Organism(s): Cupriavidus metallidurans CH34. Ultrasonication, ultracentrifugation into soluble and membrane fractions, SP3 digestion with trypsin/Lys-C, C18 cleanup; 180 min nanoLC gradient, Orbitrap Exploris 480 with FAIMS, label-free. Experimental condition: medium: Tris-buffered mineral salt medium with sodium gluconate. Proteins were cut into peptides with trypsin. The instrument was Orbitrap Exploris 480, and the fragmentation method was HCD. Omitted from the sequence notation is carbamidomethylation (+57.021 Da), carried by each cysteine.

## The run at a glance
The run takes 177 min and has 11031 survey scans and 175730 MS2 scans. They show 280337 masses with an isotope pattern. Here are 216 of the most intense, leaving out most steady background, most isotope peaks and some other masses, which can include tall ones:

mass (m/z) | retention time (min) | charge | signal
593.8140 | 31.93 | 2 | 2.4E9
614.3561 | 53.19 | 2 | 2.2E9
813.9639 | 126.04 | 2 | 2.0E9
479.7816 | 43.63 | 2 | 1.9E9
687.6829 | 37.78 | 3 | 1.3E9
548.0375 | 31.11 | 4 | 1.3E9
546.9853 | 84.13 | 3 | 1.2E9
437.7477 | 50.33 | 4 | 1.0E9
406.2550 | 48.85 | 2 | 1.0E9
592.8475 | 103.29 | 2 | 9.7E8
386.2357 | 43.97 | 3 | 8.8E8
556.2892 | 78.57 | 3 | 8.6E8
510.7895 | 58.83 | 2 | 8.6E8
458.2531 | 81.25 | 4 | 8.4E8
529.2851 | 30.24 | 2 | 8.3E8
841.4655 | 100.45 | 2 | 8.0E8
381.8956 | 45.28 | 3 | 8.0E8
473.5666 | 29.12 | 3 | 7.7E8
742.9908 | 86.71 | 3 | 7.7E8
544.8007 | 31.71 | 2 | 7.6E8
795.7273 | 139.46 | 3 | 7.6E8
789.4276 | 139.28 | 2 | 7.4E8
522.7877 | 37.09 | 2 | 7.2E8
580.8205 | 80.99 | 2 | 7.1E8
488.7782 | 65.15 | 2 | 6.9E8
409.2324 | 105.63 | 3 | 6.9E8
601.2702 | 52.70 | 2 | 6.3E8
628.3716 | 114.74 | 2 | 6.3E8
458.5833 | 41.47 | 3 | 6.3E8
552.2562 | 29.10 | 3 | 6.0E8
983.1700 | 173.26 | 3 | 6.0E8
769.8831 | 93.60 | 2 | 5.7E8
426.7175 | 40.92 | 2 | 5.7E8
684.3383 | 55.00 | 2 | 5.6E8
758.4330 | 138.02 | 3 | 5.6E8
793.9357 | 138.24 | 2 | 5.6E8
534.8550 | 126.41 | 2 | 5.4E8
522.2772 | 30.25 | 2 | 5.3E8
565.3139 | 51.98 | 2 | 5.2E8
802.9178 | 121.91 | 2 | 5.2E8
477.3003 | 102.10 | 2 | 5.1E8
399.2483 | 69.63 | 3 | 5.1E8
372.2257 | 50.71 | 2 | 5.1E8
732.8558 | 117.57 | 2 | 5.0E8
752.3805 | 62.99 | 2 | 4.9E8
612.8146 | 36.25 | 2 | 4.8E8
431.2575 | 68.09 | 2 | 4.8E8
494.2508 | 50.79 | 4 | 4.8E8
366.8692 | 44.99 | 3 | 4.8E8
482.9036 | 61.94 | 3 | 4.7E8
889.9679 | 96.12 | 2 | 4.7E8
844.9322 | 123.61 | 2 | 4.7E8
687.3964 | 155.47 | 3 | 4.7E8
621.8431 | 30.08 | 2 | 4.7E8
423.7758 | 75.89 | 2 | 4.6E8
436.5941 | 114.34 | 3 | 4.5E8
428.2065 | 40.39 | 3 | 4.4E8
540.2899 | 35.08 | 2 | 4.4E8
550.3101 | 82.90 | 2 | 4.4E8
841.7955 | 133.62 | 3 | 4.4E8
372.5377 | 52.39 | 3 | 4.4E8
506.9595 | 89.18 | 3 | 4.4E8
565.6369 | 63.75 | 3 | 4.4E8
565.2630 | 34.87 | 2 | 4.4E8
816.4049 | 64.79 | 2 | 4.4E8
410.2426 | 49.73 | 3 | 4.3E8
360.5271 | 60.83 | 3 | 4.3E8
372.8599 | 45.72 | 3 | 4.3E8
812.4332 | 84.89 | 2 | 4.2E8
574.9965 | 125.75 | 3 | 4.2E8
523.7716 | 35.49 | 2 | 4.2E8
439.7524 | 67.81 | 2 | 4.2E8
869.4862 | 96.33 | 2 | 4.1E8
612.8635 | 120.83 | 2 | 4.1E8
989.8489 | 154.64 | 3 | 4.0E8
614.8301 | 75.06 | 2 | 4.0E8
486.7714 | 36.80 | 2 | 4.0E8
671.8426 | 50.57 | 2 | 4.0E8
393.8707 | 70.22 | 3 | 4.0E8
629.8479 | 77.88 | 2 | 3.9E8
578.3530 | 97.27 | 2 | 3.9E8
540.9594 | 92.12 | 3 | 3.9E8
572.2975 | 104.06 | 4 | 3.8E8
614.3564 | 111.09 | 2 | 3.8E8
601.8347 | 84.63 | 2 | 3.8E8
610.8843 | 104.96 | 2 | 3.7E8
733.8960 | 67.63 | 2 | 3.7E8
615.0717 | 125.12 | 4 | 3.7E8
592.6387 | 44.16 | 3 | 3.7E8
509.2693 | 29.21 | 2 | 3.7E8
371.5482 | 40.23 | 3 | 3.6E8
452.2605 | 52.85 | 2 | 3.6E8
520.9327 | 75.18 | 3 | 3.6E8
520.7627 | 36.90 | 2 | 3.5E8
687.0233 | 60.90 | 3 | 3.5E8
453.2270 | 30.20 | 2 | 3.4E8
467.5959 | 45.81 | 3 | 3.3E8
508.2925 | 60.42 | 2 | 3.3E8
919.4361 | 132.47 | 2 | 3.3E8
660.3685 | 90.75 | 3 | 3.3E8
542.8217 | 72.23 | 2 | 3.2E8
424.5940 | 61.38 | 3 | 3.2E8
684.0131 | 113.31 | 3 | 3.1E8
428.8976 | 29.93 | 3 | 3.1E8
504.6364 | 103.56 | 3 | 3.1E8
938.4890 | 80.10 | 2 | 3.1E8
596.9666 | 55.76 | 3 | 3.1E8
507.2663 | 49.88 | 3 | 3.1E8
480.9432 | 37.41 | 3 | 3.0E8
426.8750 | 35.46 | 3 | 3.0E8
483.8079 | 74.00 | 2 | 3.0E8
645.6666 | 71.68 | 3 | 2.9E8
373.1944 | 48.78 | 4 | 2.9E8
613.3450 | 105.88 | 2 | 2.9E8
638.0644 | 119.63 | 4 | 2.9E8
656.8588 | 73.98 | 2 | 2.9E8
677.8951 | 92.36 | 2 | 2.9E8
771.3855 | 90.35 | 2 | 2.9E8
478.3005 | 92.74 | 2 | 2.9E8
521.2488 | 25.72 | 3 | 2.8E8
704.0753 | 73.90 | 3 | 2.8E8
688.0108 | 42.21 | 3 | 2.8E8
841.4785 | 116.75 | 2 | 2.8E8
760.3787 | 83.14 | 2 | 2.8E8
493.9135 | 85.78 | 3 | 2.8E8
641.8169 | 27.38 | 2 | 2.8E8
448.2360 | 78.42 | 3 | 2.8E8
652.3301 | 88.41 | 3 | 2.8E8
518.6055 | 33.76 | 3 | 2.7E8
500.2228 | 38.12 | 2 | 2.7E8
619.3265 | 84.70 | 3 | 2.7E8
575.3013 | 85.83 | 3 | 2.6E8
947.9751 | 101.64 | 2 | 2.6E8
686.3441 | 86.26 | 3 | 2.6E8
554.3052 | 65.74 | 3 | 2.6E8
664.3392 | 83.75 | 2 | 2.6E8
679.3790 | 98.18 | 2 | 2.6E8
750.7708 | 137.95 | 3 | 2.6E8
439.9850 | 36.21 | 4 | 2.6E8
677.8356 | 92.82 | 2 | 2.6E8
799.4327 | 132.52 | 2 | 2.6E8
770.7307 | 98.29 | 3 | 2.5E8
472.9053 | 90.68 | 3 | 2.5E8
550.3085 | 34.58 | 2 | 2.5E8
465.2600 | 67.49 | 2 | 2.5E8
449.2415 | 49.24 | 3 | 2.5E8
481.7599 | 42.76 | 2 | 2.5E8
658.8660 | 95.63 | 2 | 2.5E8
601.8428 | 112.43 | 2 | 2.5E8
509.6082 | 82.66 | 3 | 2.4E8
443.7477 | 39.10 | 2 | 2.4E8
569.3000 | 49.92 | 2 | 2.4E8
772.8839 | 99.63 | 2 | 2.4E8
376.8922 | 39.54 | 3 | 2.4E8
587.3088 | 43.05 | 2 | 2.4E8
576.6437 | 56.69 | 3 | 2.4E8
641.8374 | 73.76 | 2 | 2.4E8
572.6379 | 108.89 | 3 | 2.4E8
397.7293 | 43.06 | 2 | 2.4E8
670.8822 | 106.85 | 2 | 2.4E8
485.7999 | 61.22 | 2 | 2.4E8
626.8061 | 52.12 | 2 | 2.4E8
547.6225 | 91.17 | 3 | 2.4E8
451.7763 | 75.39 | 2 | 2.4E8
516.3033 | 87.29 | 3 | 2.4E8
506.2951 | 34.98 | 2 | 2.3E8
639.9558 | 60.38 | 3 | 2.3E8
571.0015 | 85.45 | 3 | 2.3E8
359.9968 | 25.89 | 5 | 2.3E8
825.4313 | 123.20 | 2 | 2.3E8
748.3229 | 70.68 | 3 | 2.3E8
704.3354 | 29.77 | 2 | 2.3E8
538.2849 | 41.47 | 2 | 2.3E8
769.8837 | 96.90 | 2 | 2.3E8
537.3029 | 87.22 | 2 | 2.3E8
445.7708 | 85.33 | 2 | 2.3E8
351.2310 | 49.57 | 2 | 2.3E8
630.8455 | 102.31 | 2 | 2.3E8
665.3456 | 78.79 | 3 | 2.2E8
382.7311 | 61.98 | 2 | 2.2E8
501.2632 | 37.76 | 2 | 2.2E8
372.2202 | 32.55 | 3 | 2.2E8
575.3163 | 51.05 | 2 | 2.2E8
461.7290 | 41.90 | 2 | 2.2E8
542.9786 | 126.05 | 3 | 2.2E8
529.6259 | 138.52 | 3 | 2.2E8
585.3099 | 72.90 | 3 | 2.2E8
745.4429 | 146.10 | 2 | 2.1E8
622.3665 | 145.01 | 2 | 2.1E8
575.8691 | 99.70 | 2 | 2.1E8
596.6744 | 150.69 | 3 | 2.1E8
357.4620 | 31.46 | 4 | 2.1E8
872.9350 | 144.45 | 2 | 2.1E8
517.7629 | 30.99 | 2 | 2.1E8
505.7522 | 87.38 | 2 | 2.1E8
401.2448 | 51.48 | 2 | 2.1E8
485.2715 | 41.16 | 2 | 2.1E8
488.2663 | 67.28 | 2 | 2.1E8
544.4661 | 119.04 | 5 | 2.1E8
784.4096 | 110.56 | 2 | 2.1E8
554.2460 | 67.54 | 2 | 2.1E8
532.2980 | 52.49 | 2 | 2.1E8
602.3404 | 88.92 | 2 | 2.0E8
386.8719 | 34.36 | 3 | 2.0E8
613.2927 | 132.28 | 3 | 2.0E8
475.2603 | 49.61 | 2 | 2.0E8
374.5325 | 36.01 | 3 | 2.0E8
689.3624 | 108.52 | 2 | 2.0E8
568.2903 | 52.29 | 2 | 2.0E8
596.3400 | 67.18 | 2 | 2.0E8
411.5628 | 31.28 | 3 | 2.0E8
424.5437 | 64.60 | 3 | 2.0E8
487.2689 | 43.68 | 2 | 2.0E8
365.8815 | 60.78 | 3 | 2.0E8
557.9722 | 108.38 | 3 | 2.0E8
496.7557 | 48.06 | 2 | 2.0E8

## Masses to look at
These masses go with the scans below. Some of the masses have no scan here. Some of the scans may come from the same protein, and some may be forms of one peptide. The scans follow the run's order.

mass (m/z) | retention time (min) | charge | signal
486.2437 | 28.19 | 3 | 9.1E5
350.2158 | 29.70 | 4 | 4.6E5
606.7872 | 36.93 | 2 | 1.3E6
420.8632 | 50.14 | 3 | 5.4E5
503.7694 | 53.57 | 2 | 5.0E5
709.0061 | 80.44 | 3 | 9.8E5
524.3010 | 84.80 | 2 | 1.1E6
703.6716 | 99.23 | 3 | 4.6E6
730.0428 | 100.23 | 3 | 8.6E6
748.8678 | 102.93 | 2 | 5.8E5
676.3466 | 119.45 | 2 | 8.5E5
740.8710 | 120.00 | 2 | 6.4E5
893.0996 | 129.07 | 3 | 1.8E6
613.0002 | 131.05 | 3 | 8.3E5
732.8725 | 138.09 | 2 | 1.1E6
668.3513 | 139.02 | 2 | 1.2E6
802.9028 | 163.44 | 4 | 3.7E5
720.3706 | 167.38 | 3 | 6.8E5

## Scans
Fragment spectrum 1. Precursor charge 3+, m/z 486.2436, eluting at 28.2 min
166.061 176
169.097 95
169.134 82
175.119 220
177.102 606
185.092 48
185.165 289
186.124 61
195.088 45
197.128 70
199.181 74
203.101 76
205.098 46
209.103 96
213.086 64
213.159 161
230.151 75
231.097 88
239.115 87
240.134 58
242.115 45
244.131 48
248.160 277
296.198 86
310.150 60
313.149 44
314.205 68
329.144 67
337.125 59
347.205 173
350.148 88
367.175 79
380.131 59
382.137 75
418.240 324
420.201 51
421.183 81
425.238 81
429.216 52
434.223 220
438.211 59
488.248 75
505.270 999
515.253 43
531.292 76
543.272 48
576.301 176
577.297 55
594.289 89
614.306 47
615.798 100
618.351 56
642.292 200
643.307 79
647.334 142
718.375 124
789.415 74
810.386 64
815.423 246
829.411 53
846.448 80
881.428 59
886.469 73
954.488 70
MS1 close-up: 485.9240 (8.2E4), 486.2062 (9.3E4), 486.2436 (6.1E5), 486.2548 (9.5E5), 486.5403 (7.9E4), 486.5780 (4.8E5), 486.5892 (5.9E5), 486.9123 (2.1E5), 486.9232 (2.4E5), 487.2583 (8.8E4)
Match: GFQTHAPAAAAGETK (confident)
Assignments:
169.097	internal AP
177.102	a2+
203.101	internal ET-CO
205.098	b2+
209.103	y4-NH3++
213.086	internal ET-H2O
230.151	y2-H2O+
231.097	internal ET
239.115	internal TH
240.134	internal APA
244.131	y5-H2O++
248.160	y2+
310.150	internal THA
329.144	internal AAGE
367.175	internal QTH
434.223	y4+
438.211	internal QTHA
505.270	y5+
576.301	y6+
614.306	a6+
642.292	b6+
647.334	y7+
718.375	y8+
810.386	b8+
815.423	y9+
881.428	b9+
886.469	y10+

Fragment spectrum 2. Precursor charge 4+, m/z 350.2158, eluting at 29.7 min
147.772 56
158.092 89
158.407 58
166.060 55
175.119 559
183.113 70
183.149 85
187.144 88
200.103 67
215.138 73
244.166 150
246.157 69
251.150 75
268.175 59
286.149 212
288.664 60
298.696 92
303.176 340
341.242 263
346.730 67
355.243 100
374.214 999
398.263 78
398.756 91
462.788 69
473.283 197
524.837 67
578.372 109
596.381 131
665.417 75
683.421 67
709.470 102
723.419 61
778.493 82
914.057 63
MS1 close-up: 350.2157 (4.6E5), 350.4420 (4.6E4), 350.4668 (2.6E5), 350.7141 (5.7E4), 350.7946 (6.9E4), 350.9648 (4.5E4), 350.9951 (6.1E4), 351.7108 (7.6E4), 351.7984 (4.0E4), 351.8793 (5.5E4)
Match: unknown

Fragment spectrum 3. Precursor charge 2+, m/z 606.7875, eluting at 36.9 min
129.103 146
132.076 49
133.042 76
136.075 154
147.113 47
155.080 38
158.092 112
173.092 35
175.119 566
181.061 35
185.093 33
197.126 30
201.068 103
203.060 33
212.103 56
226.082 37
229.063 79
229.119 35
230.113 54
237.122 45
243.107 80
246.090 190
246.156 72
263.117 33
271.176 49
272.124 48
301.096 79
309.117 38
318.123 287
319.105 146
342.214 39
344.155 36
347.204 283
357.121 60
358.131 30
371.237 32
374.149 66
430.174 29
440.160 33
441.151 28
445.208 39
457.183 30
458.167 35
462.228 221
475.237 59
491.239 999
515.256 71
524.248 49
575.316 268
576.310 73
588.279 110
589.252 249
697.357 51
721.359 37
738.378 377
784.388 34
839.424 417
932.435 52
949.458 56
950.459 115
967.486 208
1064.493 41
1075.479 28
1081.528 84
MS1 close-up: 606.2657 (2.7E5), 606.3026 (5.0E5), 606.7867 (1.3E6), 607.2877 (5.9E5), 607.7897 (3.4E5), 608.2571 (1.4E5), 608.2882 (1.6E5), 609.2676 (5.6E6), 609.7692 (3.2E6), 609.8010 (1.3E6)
Match: MNQTYLDTAR (confident)
Assignments:
136.075	imm Y
155.080	internal TA-H2O
158.092	y1-NH3+
173.092	internal TA
175.119	y1+
212.103	internal QT-H2O
229.063	b2-NH3+
229.119	internal LD
230.113	internal QT
243.107	internal NQ
246.090	b2+
246.156	y2+
344.155	internal NQT
347.204	y3+
357.121	b3-NH3+
374.149	b3+
445.208	y4-NH3+
457.183	b4-H2O+
458.167	b4-NH3+
462.228	y4+
475.237	y8-H2O++
575.316	y5+
738.378	y6+
839.424	y7+
950.459	y8-NH3+
967.486	y8+
1064.493	y9-NH3+
1081.528	y9+

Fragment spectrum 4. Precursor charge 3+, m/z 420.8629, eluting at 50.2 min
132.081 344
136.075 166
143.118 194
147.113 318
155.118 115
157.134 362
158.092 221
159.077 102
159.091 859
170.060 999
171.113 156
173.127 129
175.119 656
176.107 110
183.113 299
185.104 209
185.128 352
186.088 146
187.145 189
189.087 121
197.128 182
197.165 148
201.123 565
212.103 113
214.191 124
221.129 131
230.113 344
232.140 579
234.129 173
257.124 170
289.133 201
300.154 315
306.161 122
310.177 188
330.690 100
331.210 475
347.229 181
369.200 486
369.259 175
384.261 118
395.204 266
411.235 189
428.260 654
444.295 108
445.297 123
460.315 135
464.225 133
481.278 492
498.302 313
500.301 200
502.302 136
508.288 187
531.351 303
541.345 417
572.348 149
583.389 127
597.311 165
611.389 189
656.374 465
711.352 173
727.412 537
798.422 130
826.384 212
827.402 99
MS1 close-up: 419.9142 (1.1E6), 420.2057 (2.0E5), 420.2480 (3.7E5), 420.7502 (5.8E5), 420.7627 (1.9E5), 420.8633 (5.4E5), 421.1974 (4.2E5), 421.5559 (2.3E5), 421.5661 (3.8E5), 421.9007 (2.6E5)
Match: WFTDNDLHGR (confident)
Assignments:
158.092	y1-NH3+
159.091	imm W
175.119	y1+
185.104	y3++
232.140	y2+
306.161	a2+
369.200	y3+
464.225	y8++
597.311	y5+
711.352	y6+
826.384	y7+
Probably mixed in: RVLMANQLVGR (3+), giving y3+ 331.210, b3+ 369.259, y4+ 444.295, b4+ 500.301, y5+ 572.348

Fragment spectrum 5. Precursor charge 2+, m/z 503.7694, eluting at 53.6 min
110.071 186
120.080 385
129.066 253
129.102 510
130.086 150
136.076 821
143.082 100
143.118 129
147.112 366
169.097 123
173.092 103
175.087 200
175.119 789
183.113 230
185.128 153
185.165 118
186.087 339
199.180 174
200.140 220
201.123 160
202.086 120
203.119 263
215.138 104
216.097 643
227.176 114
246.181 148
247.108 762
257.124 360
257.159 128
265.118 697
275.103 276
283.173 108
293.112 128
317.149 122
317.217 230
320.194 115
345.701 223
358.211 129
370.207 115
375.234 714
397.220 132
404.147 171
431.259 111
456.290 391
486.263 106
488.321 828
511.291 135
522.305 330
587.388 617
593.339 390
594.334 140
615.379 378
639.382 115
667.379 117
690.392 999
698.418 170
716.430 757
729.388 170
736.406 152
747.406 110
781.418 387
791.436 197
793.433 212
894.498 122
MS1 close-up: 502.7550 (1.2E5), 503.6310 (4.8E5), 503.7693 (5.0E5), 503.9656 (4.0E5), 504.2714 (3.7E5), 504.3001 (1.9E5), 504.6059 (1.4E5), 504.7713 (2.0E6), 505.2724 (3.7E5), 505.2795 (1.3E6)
Match: TNTPAFSLR (confident)
Assignments:
120.080	imm F
175.119	y1+
216.097	b2+
317.149	b3+
345.701	y6++
358.211	y3-NH3+
375.234	y3+
522.305	y4+
593.339	y5+
690.392	y6+
791.436	y7+

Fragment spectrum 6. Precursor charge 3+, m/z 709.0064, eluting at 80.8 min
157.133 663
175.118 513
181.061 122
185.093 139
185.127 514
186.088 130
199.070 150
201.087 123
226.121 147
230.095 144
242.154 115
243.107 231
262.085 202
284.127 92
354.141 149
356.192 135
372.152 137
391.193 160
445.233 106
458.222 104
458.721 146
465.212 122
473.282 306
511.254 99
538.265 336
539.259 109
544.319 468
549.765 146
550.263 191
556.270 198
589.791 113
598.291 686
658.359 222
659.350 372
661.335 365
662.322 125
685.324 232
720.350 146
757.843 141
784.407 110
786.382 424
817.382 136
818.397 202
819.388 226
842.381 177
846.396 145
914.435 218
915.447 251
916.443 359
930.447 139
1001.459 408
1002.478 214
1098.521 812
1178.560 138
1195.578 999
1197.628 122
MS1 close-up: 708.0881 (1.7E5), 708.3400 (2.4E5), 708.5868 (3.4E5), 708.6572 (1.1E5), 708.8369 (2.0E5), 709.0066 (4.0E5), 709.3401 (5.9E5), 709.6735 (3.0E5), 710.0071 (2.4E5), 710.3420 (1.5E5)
Match: LAEGGQINM[Oxidation]PPSQTFFSER (confident)
Assignments:
157.133	a2+
175.118	y1+
185.093	internal PS
185.127	b2+
186.088	internal GQ
201.087	internal AE
243.107	internal GGQ
262.085	internal NM[Oxidation]
356.192	internal QIN
372.152	internal EGGQ
391.193	y3+
511.254	internal PPSQT
538.265	y4+
549.765	y9++
550.263	y9++ isotope
556.270	b6+
598.291	y10++
685.324	y5+
786.382	y6+
914.435	y7+
930.447	b9+
1001.459	y8+
1098.521	y9+
1178.560	y10-NH3+
1195.578	y10+

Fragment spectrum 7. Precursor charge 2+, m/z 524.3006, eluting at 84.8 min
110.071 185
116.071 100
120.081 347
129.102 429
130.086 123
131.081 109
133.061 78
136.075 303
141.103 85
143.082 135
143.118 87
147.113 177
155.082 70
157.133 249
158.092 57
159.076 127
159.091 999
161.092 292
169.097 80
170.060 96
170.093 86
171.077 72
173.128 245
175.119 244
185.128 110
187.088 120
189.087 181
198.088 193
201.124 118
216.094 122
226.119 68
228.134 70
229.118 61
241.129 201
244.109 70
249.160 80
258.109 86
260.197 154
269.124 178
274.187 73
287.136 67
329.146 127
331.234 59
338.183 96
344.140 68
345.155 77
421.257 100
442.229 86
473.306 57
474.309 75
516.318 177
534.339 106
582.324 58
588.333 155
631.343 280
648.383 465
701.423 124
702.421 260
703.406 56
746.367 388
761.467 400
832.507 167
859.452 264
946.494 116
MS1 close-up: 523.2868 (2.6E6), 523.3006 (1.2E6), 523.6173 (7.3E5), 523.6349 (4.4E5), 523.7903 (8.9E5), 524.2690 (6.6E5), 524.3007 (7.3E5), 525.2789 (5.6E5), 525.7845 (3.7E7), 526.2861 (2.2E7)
Match: GGTAINLFVR (confident)
Assignments:
120.081	imm F
158.092	y1-NH3+
175.119	y1+
198.088	b3-H2O+
216.094	b3+
269.124	b4-H2O+
274.187	y2+
287.136	b4+
421.257	y3+
534.339	y4+
648.383	y5+
761.467	y6+
832.507	y7+
Probably mixed in: TGWLDAAALK (2+), giving y1+ 147.113, b2+ 159.076, y2+ 260.197, y3+ 331.234, b3+ 345.155, y5+ 473.306, y6+ 588.333, y7+ 701.423

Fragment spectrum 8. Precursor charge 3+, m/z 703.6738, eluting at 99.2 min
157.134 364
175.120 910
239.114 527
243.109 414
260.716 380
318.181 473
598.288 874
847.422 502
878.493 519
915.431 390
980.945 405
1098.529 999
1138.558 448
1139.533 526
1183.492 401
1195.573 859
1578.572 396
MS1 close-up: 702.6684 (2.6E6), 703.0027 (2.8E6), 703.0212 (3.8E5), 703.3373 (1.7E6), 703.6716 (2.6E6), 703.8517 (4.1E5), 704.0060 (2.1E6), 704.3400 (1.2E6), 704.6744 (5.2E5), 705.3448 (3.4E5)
Against scan 6, this peptide measures about 16.00 Da lighter. The peaks in common include scan 6's y1+, y9+ and y10++.
Match: LAEGGQINMPPSQTFFSER (tentative)
Assignments:
157.134	a2+
175.120	y1+
243.109	internal GGQ
598.288	y10++
1098.529	y9+
1195.573	b12+

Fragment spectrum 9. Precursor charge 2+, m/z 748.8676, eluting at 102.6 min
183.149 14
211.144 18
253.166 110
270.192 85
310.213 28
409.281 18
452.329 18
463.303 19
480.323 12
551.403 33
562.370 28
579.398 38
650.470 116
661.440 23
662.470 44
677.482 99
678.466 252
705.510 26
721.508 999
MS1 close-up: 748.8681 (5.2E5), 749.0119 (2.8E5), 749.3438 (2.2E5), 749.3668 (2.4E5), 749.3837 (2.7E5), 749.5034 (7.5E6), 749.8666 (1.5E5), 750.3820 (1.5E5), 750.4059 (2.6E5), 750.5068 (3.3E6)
Match: FGVM[Oxidation]WM[Oxidation]VIAGPKE (tentative)
Assignments: none

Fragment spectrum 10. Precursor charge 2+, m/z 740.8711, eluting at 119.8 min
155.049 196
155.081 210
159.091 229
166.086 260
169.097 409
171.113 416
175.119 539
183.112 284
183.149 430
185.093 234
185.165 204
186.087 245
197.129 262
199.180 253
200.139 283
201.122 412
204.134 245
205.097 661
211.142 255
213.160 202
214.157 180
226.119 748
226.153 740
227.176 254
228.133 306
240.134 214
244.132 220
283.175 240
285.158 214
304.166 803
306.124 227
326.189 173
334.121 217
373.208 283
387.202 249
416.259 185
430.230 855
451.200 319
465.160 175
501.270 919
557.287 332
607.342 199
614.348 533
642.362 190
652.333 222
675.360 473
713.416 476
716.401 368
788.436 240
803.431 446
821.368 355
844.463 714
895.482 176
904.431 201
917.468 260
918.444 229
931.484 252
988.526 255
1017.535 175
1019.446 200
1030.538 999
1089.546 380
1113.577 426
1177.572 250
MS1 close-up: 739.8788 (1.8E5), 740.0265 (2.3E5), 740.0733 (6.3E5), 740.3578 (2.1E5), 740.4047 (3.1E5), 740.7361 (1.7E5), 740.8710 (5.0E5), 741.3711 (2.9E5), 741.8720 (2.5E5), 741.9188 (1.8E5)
Match: FGVM[Oxidation]WMVIAGPKE (confident)
Assignments:
159.091	imm W
205.097	b2+
226.119	internal AGP
283.175	internal GPK
304.166	b3+
373.208	y3+
387.202	b4-CH4SO+
430.230	y4+
451.200	b4+
465.160	internal M[Oxidation]WM
501.270	y5+
614.348	y6+
713.416	y7+
844.463	y8+
1030.538	y9+
1113.577	y10-CH4SO+
1177.572	y10+

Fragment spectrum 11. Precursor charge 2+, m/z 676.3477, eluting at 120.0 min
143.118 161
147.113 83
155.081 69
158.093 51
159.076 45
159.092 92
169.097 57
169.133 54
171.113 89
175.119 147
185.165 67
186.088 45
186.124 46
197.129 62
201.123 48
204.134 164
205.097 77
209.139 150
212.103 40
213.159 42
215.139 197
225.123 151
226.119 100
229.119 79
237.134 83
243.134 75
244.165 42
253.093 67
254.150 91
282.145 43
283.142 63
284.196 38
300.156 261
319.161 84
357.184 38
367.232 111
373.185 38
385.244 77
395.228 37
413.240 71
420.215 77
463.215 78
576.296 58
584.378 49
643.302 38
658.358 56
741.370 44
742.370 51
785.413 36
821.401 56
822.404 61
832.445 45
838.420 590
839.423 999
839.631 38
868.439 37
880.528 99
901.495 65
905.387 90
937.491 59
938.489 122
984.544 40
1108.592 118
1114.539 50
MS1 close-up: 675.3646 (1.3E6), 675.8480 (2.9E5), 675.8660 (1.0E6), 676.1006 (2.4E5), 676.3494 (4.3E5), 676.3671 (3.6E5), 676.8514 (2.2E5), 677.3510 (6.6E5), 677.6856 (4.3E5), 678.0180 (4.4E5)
Compared with scan 10, the neutral mass is about 129.05 Da lighter. Recurring here: that scan's b2+. Moved by the same mass: scan 10's y3+ to 244.165 (y2+ here), y7+ to 584.378 (y6+ here), y9+ to 901.495 (y8+ here).
Match: FGVM[Oxidation]WMVIAGPK (fairly confident)
Assignments:
147.113	y1+
159.092	imm W
205.097	b2+
244.165	y2+
584.378	y6+
901.495	y8+
Probably mixed in: ELGLVPGFTGFGR (2+), giving y1+ 175.119, b2+ 243.134, b3+ 300.156, b4+ 413.240, y7+ 741.370, y8+ 838.420, y9+ 937.491

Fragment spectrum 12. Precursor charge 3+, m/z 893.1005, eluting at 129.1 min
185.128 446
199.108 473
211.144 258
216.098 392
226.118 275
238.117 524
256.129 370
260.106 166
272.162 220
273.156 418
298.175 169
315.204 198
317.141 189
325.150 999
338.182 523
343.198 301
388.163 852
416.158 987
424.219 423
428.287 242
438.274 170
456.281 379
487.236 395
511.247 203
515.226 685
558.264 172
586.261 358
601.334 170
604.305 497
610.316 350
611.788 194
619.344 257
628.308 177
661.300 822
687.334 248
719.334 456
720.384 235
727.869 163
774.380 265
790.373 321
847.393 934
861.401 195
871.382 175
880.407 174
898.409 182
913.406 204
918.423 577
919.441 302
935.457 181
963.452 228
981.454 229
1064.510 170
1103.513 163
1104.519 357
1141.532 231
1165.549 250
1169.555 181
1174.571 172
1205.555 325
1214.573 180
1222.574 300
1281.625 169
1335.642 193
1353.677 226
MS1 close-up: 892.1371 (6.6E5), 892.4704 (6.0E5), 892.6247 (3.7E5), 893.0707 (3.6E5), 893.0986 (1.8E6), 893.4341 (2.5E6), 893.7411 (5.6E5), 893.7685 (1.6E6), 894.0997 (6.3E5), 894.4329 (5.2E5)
Match: LATGLYTCTTTGITNTSFIPTGCVAG (fairly confident)
Assignments:
185.128	b2+
238.117	internal PTG-H2O
256.129	internal PTG
272.162	internal TGL
315.204	a4+
343.198	b4+
388.163	y4-H2O+
416.158	internal PTGC
428.287	a5+
438.274	b5-H2O+
456.281	b5+
515.226	internal PTGCV
586.261	internal PTGCVA
601.334	b6-H2O+
619.344	b6+
661.300	y7+
720.384	b7+
774.380	y8+
880.407	b8+
963.452	b9-H2O+
981.454	b9+
1064.510	b10-H2O+
1165.549	b11-H2O+
1205.555	y12-H2O+
1222.574	b12-H2O+
1335.642	b13-H2O+
1353.677	b13+

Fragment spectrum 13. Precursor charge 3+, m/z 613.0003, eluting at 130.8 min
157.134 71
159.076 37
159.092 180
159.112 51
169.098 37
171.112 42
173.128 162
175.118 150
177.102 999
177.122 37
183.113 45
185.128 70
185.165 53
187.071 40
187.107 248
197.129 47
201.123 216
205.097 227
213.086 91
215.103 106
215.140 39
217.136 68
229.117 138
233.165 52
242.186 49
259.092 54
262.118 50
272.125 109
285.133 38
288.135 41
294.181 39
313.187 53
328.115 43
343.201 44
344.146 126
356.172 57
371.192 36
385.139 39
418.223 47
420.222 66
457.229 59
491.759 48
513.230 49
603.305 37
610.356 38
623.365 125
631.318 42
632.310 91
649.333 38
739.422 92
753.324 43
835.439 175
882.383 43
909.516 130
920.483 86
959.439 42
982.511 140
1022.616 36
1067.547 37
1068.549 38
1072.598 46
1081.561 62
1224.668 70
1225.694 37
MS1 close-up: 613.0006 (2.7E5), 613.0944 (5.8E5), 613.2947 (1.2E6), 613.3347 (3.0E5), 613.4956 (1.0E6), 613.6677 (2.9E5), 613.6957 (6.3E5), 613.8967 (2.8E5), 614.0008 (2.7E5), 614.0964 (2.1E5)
Match: LSVDLDLVFPDHTLPR (fairly confident)
Assignments:
173.128	a2+
175.118	y1+
183.113	b2-H2O+
201.123	b2+
344.146	internal DLD
418.223	y7++
457.229	internal DLDL
491.759	y8++
623.365	y5+
835.439	y7+
982.511	y8+
1081.561	y9+

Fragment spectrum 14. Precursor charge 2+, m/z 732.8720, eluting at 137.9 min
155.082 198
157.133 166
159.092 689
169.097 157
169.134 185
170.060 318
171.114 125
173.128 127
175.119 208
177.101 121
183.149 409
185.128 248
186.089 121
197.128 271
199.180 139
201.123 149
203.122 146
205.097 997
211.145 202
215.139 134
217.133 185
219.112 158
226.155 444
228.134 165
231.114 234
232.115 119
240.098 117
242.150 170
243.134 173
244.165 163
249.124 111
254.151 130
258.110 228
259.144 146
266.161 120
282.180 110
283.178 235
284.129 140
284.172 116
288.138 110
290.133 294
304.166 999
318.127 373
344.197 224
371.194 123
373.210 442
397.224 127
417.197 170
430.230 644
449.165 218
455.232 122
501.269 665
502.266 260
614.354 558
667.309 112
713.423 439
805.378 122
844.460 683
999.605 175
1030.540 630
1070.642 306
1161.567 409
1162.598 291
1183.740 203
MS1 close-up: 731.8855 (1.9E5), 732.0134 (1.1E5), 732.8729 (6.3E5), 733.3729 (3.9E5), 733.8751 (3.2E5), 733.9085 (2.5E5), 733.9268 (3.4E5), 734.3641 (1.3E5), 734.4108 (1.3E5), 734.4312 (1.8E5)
Compared with scan 10, this peptide measures about 16.00 Da lighter. Recurring here: scan 10's b3+, y3+, y4+, y5+, y6+, y7+, y8+ and y9+. Moved by the same mass: scan 10's y10+ to 1161.567.
Match: FGVMWMVIAGPKE (confident)
Assignments:
155.082	internal GP
157.133	internal IA-CO
159.092	imm W
177.101	a2+
185.128	internal IA
203.122	internal VM-CO
205.097	b2+
226.155	internal PK
231.114	internal VM
242.150	internal IAG
283.178	internal GPK
288.138	internal GVM
290.133	internal MW-CO
304.166	b3+
318.127	internal MW
373.210	y3+
417.197	b4-H2O+
430.230	y4+
449.165	internal MWM
501.269	y5+
614.354	y6+
713.423	y7+
844.460	y8+
1030.540	y9+
1161.567	y10+

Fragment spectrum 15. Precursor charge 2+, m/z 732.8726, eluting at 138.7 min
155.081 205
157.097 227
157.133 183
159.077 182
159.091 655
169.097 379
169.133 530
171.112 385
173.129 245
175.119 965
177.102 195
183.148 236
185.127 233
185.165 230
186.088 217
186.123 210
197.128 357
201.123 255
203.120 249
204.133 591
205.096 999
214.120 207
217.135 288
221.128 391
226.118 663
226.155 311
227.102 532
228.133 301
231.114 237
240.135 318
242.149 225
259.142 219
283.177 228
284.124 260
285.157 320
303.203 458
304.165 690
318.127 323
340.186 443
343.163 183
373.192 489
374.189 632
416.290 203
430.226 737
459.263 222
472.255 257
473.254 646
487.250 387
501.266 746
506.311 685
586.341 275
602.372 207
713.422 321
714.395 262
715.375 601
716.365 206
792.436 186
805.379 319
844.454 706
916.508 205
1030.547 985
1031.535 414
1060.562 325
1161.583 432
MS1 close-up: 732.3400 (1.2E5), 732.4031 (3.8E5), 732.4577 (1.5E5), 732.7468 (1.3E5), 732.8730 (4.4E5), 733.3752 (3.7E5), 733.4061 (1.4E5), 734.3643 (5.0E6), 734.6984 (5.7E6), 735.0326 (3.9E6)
The same precursor as scan 14. Recurring here: scan 14's b2+, b3+, y4+, y5+, y7+, y8+, y9+ and y10+.
Match: FGVMWMVIAGPKE (confident)
Assignments:
159.091	imm W
177.102	a2+
205.096	b2+
226.118	internal AGP
242.149	internal IAG
283.177	internal GPK
304.165	b3+
430.226	y4+
501.266	y5+
713.422	y7+
844.454	y8+
1030.547	y9+
1161.583	y10+

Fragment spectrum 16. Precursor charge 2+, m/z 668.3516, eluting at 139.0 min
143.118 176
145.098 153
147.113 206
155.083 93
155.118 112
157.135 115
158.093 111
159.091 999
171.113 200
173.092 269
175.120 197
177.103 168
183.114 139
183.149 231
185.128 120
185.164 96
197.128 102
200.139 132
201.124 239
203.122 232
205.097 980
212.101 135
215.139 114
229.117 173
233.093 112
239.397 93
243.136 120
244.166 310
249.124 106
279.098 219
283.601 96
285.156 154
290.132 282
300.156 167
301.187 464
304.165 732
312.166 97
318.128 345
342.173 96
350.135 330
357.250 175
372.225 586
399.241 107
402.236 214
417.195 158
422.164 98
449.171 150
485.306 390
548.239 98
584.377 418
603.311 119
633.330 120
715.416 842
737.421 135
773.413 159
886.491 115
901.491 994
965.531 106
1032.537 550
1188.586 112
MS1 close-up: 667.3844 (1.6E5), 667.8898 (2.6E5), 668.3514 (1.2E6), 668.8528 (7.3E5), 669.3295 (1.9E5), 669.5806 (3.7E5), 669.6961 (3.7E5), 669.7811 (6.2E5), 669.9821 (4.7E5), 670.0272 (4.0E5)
Relative to scan 11, the neutral mass is about 15.99 Da lighter. Recurring here: that scan's b2+, y1+, y2+, y6+ and y8+.
Match: FGVMWMVIAGPK (confident)
Assignments:
147.113	y1+
155.083	internal GP
157.135	internal IA-CO
159.091	imm W
177.103	a2+
185.128	internal IA
205.097	b2+
244.166	y2+
290.132	internal MW-CO
301.187	y3+
304.165	b3+
318.128	internal MW
372.225	y4+
417.195	b4-H2O+
449.171	internal MWM
485.306	y5+
548.239	internal VMWM
584.377	y6+
715.416	y7+
901.491	y8+
1032.537	y9+

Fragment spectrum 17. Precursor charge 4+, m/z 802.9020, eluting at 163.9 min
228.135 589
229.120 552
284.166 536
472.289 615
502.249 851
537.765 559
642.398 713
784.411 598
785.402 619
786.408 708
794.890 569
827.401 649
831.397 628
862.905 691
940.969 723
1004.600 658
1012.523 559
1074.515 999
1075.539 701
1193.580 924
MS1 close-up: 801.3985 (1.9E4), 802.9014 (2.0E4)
Match: unknown

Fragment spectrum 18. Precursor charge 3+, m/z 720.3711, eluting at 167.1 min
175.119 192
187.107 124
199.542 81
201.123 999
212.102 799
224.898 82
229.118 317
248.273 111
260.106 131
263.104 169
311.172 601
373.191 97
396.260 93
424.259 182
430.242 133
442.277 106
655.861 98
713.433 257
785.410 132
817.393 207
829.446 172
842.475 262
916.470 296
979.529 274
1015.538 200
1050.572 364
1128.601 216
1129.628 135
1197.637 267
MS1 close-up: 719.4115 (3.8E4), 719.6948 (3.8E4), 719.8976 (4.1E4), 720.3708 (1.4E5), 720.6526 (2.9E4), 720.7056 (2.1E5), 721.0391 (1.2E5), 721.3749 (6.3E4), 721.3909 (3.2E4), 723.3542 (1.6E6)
Match: DLFDVMQLFAHEGITPGIR (confident)
Assignments:
175.119	y1+
201.123	a2+
229.118	b2+
260.106	internal MQ
263.104	internal FD
373.191	internal MQL
442.277	y4+
655.861	y12++
713.433	y7+
785.410	y14++
842.475	y8+
979.529	y9+
1050.572	y10+
1197.637	y11+

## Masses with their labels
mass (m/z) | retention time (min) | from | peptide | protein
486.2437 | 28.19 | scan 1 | GFQTHAPAAAAGETK | Nucleotidyl transferase AbiEii/AbiGii toxin family protein (Q1LN31)
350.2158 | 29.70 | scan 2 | no label | -
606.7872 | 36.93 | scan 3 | MNQTYLDTAR | Nucleotidyl transferase AbiEii/AbiGii toxin family protein (Q1LN31)
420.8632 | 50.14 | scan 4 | WFTDNDLHGR | Indoleacetamide hydrolase (IAH) (Indole-3-acetamide hydrolase) (Q1LHE8)
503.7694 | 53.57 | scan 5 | TNTPAFSLR | Indoleacetamide hydrolase (IAH) (Indole-3-acetamide hydrolase) (Q1LHE8)
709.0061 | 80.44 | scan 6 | LAEGGQINM[Oxidation]PPSQTFFSER | PhnB-like domain-containing protein (Q1LAP2)
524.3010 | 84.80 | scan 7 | GGTAINLFVR | Nucleotidyl transferase AbiEii/AbiGii toxin family protein (Q1LN31)
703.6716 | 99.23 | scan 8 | LAEGGQINMPPSQTFFSER (uncertain) | PhnB-like domain-containing protein (Q1LAP2), if the peptide is right
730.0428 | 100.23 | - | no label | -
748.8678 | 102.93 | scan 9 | FGVM[Oxidation]WM[Oxidation]VIAGPKE (uncertain) | PhnB-like domain-containing protein (Q1LAP2), if the peptide is right
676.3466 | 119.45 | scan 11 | FGVM[Oxidation]WMVIAGPK | PhnB-like domain-containing protein (Q1LAP2)
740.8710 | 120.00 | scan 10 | FGVM[Oxidation]WMVIAGPKE | PhnB-like domain-containing protein (Q1LAP2)
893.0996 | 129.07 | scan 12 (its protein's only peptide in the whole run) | LATGLYTCTTTGITNTSFIPTGCVAG | pilA (rests on one peptide)
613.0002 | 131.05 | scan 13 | LSVDLDLVFPDHTLPR | Nucleotidyl transferase AbiEii/AbiGii toxin family protein (Q1LN31)
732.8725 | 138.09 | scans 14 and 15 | FGVMWMVIAGPKE | PhnB-like domain-containing protein (Q1LAP2)
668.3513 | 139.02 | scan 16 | FGVMWMVIAGPK | PhnB-like domain-containing protein (Q1LAP2)
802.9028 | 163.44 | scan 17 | no label | -
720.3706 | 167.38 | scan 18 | DLFDVMQLFAHEGITPGIR | Nucleotidyl transferase AbiEii/AbiGii toxin family protein (Q1LN31)

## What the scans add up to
- Scans 1, 3, 7, 13 and 18: 5 peptides of Nucleotidyl transferase AbiEii/AbiGii toxin family protein (Rmet_1562, Q1LN31). These scans cover residues 1-10, 29-38, 43-58, 80-94 and 162-180 of its 306 residues.
- Scans 4 and 5: 2 peptides of Indoleacetamide hydrolase (IAH) (Indole-3-acetamide hydrolase) (Rmet_3556, Q1LHE8). These scans cover residues 124-142 of its 473 residues.
- Scans 6, 10, 11, 14, 15 and 16: 3 peptides of PhnB-like domain-containing protein (Rmet_5925, Q1LAP2). These scans cover residues 104-122 and 130-142 of its 142 residues. Scans 8 and 9 may belong here too.